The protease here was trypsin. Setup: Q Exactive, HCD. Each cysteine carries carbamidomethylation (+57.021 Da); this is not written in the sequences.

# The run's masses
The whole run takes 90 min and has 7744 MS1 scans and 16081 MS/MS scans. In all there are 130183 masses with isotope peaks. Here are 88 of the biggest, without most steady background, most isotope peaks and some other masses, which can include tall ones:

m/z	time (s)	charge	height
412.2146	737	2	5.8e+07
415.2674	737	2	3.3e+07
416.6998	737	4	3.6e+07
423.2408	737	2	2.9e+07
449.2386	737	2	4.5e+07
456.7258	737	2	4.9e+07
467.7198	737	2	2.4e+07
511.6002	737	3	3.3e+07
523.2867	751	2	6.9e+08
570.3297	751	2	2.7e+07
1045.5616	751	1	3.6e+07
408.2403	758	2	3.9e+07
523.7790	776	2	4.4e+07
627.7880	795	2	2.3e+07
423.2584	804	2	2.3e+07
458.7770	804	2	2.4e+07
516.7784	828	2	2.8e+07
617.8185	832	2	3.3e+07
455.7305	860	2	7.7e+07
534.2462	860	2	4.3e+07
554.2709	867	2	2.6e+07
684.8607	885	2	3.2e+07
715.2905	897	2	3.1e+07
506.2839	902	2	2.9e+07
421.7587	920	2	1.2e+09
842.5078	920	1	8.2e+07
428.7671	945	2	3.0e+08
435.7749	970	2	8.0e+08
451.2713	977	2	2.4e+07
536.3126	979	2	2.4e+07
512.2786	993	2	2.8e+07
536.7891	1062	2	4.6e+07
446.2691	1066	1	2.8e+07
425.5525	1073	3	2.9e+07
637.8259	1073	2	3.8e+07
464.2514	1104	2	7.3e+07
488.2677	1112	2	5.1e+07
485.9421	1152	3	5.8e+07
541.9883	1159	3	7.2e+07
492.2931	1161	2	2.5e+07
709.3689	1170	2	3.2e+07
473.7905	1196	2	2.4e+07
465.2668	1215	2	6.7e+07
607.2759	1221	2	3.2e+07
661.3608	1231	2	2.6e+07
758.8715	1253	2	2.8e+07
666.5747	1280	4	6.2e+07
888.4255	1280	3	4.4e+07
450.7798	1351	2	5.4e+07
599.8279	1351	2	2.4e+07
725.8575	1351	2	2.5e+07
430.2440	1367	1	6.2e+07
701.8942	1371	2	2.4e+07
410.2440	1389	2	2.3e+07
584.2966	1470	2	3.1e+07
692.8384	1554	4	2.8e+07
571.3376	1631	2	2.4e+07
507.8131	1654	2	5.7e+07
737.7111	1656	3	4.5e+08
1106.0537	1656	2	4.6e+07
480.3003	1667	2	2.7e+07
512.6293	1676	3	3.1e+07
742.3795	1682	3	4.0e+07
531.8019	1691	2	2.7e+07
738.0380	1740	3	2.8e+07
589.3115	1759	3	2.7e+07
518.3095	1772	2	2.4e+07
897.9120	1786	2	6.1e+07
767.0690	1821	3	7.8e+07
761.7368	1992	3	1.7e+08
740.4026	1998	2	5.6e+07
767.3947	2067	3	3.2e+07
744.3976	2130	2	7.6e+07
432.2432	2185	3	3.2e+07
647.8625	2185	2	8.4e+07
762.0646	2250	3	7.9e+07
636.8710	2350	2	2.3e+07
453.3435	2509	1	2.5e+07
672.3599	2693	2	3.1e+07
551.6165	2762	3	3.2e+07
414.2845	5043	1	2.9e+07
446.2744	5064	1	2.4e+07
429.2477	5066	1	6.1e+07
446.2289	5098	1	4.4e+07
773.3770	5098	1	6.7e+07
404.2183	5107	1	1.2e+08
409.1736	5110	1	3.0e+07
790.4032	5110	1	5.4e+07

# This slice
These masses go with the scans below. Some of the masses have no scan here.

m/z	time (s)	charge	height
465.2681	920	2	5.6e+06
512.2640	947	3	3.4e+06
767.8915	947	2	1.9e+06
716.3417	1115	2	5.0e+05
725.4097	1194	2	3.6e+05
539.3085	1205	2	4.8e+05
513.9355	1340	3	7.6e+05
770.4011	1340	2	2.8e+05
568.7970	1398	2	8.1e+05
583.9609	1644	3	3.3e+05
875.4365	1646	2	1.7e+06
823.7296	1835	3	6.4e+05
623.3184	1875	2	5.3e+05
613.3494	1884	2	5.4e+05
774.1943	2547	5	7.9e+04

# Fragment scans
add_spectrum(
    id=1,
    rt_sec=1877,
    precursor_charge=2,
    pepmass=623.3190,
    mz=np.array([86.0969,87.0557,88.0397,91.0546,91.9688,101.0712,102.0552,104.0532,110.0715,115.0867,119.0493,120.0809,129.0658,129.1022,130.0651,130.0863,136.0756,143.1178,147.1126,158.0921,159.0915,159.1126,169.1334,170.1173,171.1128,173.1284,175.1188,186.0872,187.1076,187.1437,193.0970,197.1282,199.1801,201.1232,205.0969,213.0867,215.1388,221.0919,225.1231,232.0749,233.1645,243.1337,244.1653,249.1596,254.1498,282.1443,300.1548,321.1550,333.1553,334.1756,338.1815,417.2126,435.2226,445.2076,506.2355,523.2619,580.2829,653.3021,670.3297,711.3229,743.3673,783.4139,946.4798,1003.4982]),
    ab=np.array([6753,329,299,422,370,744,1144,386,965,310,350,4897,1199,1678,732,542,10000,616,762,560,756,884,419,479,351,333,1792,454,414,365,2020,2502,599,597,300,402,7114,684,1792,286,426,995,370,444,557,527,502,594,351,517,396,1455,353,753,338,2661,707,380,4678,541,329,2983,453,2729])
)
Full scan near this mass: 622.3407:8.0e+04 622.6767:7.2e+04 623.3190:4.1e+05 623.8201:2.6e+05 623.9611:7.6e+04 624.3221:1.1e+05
Peptide: ELGYTTRSYR
Reliability: toss-up
Assigned peaks:
- y1, 175.1188
- y2, 338.1815
- y6, 783.4139
- y7, 946.4798
- y8, 1003.4982
- b2, 243.1337
- b3, 300.1548
- y1-17, 158.0921
- y2-17, 321.1550
- b2-18, 225.1231
- b3-18, 282.1443
- b4-18, 445.2076
- a1, 102.0552
- a2, 215.1388
- internal-LG-28, 143.1178
- internal-LG, 171.1128
- internal-GY-28, 193.0970
- internal-GY, 221.0919
- internal-LGY, 334.1756
- internal-LGYT, 435.2226
- imm L/I, 86.0969
- imm Y, 136.0756

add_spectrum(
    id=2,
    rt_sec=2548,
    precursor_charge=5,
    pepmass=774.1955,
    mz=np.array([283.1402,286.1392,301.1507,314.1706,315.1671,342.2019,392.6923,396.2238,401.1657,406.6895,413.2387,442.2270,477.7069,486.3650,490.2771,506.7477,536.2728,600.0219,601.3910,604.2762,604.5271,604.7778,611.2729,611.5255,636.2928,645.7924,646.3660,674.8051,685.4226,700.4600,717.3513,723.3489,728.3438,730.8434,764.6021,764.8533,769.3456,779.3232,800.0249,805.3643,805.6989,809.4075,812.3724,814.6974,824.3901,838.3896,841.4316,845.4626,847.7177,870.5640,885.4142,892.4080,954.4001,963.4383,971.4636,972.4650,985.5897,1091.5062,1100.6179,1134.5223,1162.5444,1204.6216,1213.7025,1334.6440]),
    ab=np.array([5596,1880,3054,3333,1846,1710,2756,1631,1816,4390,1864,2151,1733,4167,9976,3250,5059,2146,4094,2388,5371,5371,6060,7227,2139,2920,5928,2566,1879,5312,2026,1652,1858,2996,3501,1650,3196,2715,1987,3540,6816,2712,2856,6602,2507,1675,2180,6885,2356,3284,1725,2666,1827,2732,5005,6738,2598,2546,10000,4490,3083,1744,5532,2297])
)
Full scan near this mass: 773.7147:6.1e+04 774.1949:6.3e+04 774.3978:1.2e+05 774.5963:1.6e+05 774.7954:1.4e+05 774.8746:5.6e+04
Peptide: GNKDM(+15.99)IHVTYDGLYDDTHVGGHVLIDDGLVDLLIK
Reliability: very likely
Assigned peaks:
- y4, 486.3650
- y5, 601.3910
- y6, 700.4600
- y8, 870.5640
- y9, 985.5897
- y10, 1100.6179
- y11, 1213.7025
- b7, 812.3724
- b7^2, 406.6895
- b9^2, 506.7477
- b11^2, 645.7924
- b13^2, 730.8434
- b22^3, 814.6974
- b23^3, 847.7177
- b24^3, 885.4142
- b3-17, 283.1402
- internal-DGL, 286.1392
- internal-LID, 342.2019
- internal-IDDG, 401.1657

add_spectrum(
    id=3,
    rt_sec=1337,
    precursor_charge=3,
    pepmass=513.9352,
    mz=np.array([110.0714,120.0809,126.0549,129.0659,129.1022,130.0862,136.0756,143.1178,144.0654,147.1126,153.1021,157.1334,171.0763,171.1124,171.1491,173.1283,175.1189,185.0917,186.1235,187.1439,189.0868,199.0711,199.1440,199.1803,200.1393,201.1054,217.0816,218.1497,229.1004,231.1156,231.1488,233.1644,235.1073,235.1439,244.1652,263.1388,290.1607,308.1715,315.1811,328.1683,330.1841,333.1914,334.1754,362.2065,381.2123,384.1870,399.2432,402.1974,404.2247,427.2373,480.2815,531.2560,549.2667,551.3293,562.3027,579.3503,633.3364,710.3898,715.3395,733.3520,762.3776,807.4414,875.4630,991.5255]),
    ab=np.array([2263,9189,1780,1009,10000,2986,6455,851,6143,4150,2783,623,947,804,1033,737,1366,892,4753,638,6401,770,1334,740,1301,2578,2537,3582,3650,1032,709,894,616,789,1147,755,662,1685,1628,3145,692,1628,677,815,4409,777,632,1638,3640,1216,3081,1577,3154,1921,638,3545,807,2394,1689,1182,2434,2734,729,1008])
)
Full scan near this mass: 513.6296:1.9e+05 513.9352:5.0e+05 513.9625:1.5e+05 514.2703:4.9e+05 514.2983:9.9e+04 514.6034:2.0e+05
Peptide: DTGKFPSPMVVYAK
Reliability: near certain
Assigned peaks:
- y1, 147.1126
- y2, 218.1497
- y3, 381.2123
- y4, 480.2815
- y5, 579.3503
- y6, 710.3898
- y7, 807.4414
- y7^2, 404.2247
- y9, 991.5255
- b2, 217.0816
- b4, 402.1974
- b5, 549.2667
- b7, 733.3520
- y1-18, 129.1022
- y1-17, 130.0862
- y2-18, 200.1393
- b2-18, 199.0711
- b4-18, 384.1870
- b5-18, 531.2560
- b7-18, 715.3395
- a2, 189.0868
- internal-VV-28, 171.1491
- internal-PS, 185.0917
- internal-GK, 186.1235
- internal-VV, 199.1440
- internal-PM-28, 201.1054
- internal-PM, 229.1004
- internal-MV, 231.1156
- internal-YA, 235.1073
- internal-VY-28, 235.1439
- internal-VY, 263.1388
- internal-PMV, 328.1683
- internal-MVV, 330.1841
- internal-GKF, 333.1914
- internal-VYA, 334.1754
- internal-VVY, 362.2065
- internal-PMVV, 427.2373
- imm F, 120.0809
- imm Y, 136.0756

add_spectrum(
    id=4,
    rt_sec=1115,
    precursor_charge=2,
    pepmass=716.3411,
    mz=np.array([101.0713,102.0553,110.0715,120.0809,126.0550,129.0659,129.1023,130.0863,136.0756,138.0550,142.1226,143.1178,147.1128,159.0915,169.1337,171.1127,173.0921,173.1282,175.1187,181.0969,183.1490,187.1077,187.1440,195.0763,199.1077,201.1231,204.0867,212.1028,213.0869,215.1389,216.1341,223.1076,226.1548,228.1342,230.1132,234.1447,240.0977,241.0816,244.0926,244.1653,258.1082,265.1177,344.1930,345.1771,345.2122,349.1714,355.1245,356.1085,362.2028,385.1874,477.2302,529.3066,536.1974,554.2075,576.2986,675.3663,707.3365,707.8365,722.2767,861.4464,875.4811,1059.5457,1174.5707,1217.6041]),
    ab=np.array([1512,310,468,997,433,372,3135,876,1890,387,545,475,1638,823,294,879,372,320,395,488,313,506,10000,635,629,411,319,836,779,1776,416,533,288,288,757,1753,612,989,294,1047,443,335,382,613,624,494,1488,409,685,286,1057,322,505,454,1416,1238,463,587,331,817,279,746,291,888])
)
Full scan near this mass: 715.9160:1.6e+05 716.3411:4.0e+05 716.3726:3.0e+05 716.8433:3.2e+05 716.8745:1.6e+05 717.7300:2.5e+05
Peptide: QEDPTWVVDQSK
Reliability: near certain
Assigned peaks:
- y1, 147.1128
- y2, 234.1447
- y3, 362.2028
- y4, 477.2302
- y5, 576.2986
- y6, 675.3663
- y7, 861.4464
- y9, 1059.5457
- y10, 1174.5707
- b2, 258.1082
- y1-18, 129.1023
- y1-17, 130.0863
- y2-18, 216.1341
- y3-18, 344.1930
- y3-17, 345.1771
- b2-18, 240.0977
- b2-17, 241.0816
- b3-18, 355.1245
- b3-17, 356.1085
- b5-17, 554.2075
- a1, 101.0713
- a2, 230.1132
- precursor-18^2, 707.3365
- internal-PTW, 385.1874
- imm E, 102.0553
- imm W, 159.0915
- precursor-18^2+i, 707.8365

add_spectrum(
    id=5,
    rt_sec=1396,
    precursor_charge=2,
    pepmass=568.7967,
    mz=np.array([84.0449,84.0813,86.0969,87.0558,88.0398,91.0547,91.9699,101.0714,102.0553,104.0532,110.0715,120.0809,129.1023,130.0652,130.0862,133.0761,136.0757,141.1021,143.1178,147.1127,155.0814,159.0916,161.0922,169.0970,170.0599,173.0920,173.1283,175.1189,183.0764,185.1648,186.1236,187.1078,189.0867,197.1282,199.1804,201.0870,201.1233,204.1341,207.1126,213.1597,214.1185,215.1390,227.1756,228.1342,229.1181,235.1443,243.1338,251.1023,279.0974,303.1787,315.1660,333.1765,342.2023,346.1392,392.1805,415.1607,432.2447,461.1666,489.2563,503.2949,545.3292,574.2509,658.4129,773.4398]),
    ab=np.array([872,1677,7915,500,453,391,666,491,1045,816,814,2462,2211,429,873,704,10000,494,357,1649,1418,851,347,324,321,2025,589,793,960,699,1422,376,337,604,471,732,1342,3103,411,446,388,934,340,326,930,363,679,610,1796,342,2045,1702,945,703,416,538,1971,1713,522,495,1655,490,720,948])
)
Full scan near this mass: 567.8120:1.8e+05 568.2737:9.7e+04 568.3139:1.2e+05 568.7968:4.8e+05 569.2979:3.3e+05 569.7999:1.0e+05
Peptide: EAYDLLVEGK
Reliability: near certain
Assigned peaks:
- y1, 147.1127
- y2, 204.1341
- y3, 333.1765
- y4, 432.2447
- y5, 545.3292
- y6, 658.4129
- y7, 773.4398
- b2, 201.0870
- y1-18, 129.1023
- y1-17, 130.0862
- y2-18, 186.1236
- y2-17, 187.1078
- y3-18, 315.1660
- b2-18, 183.0764
- b3-18, 346.1392
- b4-18, 461.1666
- b5-18, 574.2509
- a1, 102.0553
- a2, 173.0920
- internal-LV-28, 185.1648
- internal-LL-28, 199.1804
- internal-DL-28, 201.1233
- internal-LV, 213.1597
- internal-LL, 227.1756
- internal-DL, 229.1181
- internal-YD-28, 251.1023
- internal-YD, 279.0974
- internal-DLL, 342.2023
- internal-YDL, 392.1805
- imm E-18, 84.0449
- imm K-17, 84.0813
- imm L/I, 86.0969
- imm D, 88.0398
- imm Y, 136.0757

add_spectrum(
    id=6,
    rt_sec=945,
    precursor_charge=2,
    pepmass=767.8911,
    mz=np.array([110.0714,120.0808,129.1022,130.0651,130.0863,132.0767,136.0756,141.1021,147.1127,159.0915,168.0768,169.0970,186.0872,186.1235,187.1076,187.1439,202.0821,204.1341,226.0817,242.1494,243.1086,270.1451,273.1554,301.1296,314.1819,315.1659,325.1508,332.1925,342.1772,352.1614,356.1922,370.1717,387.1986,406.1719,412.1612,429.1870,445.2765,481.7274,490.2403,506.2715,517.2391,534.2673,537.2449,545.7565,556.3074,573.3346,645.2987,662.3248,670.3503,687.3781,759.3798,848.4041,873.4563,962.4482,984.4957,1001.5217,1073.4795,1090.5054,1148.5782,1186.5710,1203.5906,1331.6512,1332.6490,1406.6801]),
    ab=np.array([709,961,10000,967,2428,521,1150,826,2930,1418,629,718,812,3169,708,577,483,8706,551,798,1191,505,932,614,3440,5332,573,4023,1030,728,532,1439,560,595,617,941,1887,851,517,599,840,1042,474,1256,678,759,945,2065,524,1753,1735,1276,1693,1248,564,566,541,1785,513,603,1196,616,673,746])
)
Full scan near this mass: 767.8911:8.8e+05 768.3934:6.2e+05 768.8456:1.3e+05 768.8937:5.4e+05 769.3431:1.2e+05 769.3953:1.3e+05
Peptide: KGSNFQWNQLQGK
Reliability: near certain
Assigned peaks:
- y1, 147.1127
- y2, 204.1341
- y3, 332.1925
- y4, 445.2765
- y5, 573.3346
- y6, 687.3781
- y7, 873.4563
- y8, 1001.5217
- y9, 1148.5782
- y12, 1406.6801
- b2, 186.1235
- b3, 273.1554
- b4, 387.1986
- b5, 534.2673
- b6, 662.3248
- b7, 848.4041
- b8, 962.4482
- b8^2, 481.7274
- b9, 1090.5054
- b9^2, 545.7565
- b10, 1203.5906
- b11, 1331.6512
- y1-18, 129.1022
- y1-17, 130.0863
- y2-17, 187.1076
- y3-18, 314.1819
- y3-17, 315.1659
- y5-17, 556.3074
- y6-17, 670.3503
- y8-17, 984.4957
- b2-17, 169.0970
- b4-17, 370.1717
- b5-17, 517.2391
- b6-17, 645.2987
- b9-17, 1073.4795
- b9-17^2, 537.2449
- b10-17, 1186.5710
- a5, 506.2715
- precursor-17^2, 759.3798
- internal-QG, 186.0872
- internal-SN, 202.0821
- internal-QL, 242.1494
- internal-NQ, 243.1086
- internal-WN, 301.1296
- internal-NQL, 356.1922
- internal-GSNF, 406.1719
- internal-QWN, 429.1870
- imm F, 120.0808
- imm W, 159.0915
- b11+i, 1332.6490

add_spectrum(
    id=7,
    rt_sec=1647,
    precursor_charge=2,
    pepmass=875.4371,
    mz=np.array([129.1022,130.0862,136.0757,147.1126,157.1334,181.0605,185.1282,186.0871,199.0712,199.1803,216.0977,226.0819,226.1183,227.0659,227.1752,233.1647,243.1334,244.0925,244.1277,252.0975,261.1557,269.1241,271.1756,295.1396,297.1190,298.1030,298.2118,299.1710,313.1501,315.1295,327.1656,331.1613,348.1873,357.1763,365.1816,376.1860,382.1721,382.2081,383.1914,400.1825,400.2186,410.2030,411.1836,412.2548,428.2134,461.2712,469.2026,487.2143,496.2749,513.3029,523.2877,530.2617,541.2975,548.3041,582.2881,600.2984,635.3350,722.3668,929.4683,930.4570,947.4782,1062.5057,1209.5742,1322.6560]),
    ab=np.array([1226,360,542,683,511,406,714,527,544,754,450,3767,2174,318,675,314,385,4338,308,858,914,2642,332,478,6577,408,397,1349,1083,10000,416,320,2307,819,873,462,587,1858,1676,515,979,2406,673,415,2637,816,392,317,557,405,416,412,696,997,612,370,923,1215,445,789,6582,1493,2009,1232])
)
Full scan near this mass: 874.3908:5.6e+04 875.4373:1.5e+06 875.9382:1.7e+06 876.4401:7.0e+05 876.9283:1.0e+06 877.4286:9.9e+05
Peptide: ENALLFDPQSSSISNK
Reliability: near certain
Assigned peaks:
- y1, 147.1126
- y2, 261.1557
- y3, 348.1873
- y4, 461.2712
- y5, 548.3041
- y6, 635.3350
- y7, 722.3668
- y9, 947.4782
- y10, 1062.5057
- y11, 1209.5742
- y12, 1322.6560
- b2, 244.0925
- b3, 315.1295
- b4, 428.2134
- b5, 541.2975
- y1-18, 129.1022
- y1-17, 130.0862
- y2-17, 244.1277
- y3-17, 331.1613
- y9-18, 929.4683
- y9-17, 930.4570
- b2-18, 226.0819
- b2-17, 227.0659
- b3-18, 297.1190
- b3-17, 298.1030
- b4-18, 410.2030
- b4-17, 411.1836
- b5-18, 523.2877
- a2, 216.0977
- a4, 400.2186
- a5, 513.3029
- internal-AL-28, 157.1334
- internal-AL, 185.1282
- internal-NA, 186.0871
- internal-LL-28, 199.1803
- internal-PQ, 226.1183
- internal-LL, 227.1752
- internal-PQS-18, 295.1396
- internal-ALL, 298.2118
- internal-NAL, 299.1710
- internal-PQS, 313.1501
- internal-LFD, 376.1860
- internal-PQSS, 400.1825
- internal-NALL, 412.2548
- internal-PQSSS, 487.2143
- internal-PQSSSI, 600.2984

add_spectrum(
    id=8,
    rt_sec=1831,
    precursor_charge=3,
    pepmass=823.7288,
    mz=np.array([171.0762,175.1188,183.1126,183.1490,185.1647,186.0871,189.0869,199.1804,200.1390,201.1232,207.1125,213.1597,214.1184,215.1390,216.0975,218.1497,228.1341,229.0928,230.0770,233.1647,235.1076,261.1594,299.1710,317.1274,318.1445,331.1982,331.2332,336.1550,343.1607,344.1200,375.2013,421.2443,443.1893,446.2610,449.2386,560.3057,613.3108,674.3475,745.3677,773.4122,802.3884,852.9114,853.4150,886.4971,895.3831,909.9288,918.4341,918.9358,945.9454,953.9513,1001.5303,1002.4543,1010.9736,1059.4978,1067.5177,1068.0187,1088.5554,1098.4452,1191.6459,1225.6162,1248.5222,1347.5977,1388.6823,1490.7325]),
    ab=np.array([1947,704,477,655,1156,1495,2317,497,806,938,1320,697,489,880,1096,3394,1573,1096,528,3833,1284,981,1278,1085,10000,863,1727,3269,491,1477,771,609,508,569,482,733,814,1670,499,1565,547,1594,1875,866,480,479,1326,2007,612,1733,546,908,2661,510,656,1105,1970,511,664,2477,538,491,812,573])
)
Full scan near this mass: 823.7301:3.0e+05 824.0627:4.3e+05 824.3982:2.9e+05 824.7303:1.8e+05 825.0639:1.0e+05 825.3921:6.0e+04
Peptide: TSFINAMTNTYHSDIVNNDIAK
Reliability: near certain
Assigned peaks:
- y2, 218.1497
- y3, 331.2332
- y4, 446.2610
- y5, 560.3057
- y6, 674.3475
- y7, 773.4122
- y8, 886.4971
- y9, 1001.5303
- y10, 1088.5554
- y11, 1225.6162
- y11^2, 613.3108
- y12, 1388.6823
- y13^2, 745.3677
- y14^2, 802.3884
- y15^2, 852.9114
- y16^2, 918.4341
- y17^2, 953.9513
- y18^2, 1010.9736
- y19^2, 1067.5177
- b2, 189.0869
- b3, 336.1550
- b4, 449.2386
- y2-18, 200.1390
- y2-17, 201.1232
- y18-17^2, 1002.4543
- b2-18, 171.0762
- b3-18, 318.1445
- a4, 421.2443
- internal-IV-28, 185.1647
- internal-NA, 186.0871
- internal-SF-28, 207.1125
- internal-IV, 213.1597
- internal-VN, 214.1184
- internal-TN, 216.0975
- internal-IN, 228.1341
- internal-NN, 229.0928
- internal-ND, 230.0770
- internal-FI-28, 233.1647
- internal-SF, 235.1076
- internal-FI, 261.1594
- internal-INA, 299.1710
- internal-NAM, 317.1274
- internal-NDI, 343.1607
- internal-NND, 344.1200
- internal-FIN, 375.2013
- internal-VNND, 443.1893
- y15^2+i, 853.4150
- y16^2+i, 918.9358
- y19^2+i, 1068.0187

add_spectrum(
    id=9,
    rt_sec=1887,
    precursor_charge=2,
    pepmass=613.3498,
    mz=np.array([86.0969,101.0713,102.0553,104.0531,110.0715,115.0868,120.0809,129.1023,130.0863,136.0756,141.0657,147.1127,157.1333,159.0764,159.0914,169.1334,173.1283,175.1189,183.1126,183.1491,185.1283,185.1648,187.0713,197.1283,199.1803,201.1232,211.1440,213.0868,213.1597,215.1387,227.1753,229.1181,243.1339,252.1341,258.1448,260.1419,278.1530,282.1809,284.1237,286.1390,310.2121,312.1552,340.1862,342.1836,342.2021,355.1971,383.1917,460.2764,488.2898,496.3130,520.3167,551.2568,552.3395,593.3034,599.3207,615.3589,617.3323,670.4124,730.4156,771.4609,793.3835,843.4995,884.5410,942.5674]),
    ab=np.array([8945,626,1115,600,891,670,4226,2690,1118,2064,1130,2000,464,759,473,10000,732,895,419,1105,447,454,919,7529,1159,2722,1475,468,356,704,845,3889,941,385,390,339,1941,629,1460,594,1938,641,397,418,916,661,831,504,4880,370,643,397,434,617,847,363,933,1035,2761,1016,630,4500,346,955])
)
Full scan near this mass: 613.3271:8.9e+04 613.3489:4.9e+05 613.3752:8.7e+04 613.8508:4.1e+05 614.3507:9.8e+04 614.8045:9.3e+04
Peptide: ADPVLLEPIMK
Reliability: near certain
Assigned peaks:
- y1, 147.1127
- y2, 278.1530
- y4, 488.2898
- y5, 617.3323
- y6, 730.4156
- y7, 843.4995
- y8, 942.5674
- y9^2, 520.3167
- b2, 187.0713
- b3, 284.1237
- b4, 383.1917
- y1-18, 129.1023
- y1-17, 130.0863
- y2-18, 260.1419
- y5-18, 599.3207
- a2, 159.0764
- a4, 355.1971
- internal-PVL, 310.2121
- internal-DPV, 312.1552
- internal-LEP, 340.1862
- internal-PIM, 342.1836
- internal-PVLLE, 552.3395
- imm L/I, 86.0969
- imm E, 102.0553
- imm M, 104.0531

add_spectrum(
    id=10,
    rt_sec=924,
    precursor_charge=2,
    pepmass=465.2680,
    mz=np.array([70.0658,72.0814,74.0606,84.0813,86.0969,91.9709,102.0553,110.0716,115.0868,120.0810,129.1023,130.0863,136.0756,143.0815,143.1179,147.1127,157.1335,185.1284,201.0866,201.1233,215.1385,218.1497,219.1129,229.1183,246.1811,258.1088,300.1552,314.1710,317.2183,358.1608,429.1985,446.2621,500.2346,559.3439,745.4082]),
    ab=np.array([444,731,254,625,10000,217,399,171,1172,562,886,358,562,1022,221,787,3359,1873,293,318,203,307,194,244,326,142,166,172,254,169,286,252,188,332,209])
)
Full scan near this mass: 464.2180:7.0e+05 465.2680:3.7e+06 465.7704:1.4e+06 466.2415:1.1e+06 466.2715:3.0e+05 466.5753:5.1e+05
Peptide: LAADIEAVK
Reliability: near certain
Assigned peaks:
- y1, 147.1127
- y2, 246.1811
- y3, 317.2183
- y4, 446.2621
- y5, 559.3439
- y7, 745.4082
- b2, 185.1284
- y1-18, 129.1023
- y1-17, 130.0863
- a2, 157.1335
- internal-AA-28, 115.0868
- internal-AA, 143.0815
- internal-EA, 201.0866
- internal-DI-28, 201.1233
- internal-DI, 229.1183
- internal-AAD, 258.1088
- internal-ADI, 300.1552
- internal-IEA, 314.1710
- internal-DIE, 358.1608
- internal-ADIE, 429.1985
- imm V, 72.0814
- imm K-17, 84.0813
- imm L/I, 86.0969
- imm E, 102.0553

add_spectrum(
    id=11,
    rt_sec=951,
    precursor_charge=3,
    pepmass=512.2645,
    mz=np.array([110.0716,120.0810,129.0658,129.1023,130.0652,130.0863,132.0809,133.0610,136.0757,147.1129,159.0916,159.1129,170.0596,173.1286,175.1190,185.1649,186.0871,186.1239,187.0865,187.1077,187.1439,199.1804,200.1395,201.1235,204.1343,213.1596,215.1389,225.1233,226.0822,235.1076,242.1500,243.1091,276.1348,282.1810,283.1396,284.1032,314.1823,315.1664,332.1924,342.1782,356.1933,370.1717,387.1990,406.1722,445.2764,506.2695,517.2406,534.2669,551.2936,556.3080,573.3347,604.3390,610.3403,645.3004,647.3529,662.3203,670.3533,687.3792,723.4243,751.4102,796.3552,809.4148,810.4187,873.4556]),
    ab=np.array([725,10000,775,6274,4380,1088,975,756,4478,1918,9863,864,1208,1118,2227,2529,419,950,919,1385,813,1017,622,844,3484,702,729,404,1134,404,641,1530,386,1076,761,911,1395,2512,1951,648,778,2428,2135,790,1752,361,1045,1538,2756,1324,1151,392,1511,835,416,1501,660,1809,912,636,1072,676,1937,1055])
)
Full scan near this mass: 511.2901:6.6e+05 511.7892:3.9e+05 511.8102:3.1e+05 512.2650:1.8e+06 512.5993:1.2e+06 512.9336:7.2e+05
The same neutral mass as scan 6, in a different charge state and at about the same time. Recurring here: that scan's b6, y1, y2, y3, y4, y5, y6 and y7.
Peptide: KGSNFQWNQLQGK
Reliability: near certain
Assigned peaks:
- y1, 147.1129
- y2, 204.1343
- y3, 332.1924
- y4, 445.2764
- y5, 573.3347
- y6, 687.3792
- y7, 873.4556
- b2, 186.1239
- b4, 387.1990
- b5, 534.2669
- b6, 662.3203
- y1-18, 129.1023
- y1-17, 130.0863
- y2-17, 187.1077
- y3-18, 314.1823
- y3-17, 315.1664
- y5-17, 556.3080
- y6-17, 670.3533
- b4-17, 370.1717
- b5-17, 517.2406
- b6-17, 645.3004
- a5, 506.2695
- internal-QG, 186.0871
- internal-QL, 242.1500
- internal-NQ, 243.1091
- internal-FQ, 276.1348
- internal-NQL, 356.1933
- internal-GSNF, 406.1722
- imm F, 120.0810
- imm W, 159.0916

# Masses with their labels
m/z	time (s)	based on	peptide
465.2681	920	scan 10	LAADIEAVK
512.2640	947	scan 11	KGSNFQWNQLQGK
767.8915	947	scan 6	KGSNFQWNQLQGK
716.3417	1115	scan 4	QEDPTWVVDQSK
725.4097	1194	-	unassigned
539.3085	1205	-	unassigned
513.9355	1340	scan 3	DTGKFPSPMVVYAK
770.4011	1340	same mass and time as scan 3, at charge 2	DTGKFPSPMVVYAK
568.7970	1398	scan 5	EAYDLLVEGK
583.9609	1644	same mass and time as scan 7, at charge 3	ENALLFDPQSSSISNK
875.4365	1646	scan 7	ENALLFDPQSSSISNK
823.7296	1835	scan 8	TSFINAMTNTYHSDIVNNDIAK
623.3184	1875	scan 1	ELGYTTRSYR (uncertain)
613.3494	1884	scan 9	ADPVLLEPIMK
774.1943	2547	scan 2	GNKDM(+15.99)IHVTYDGLYDDTHVGGHVLIDDGLVDLLIK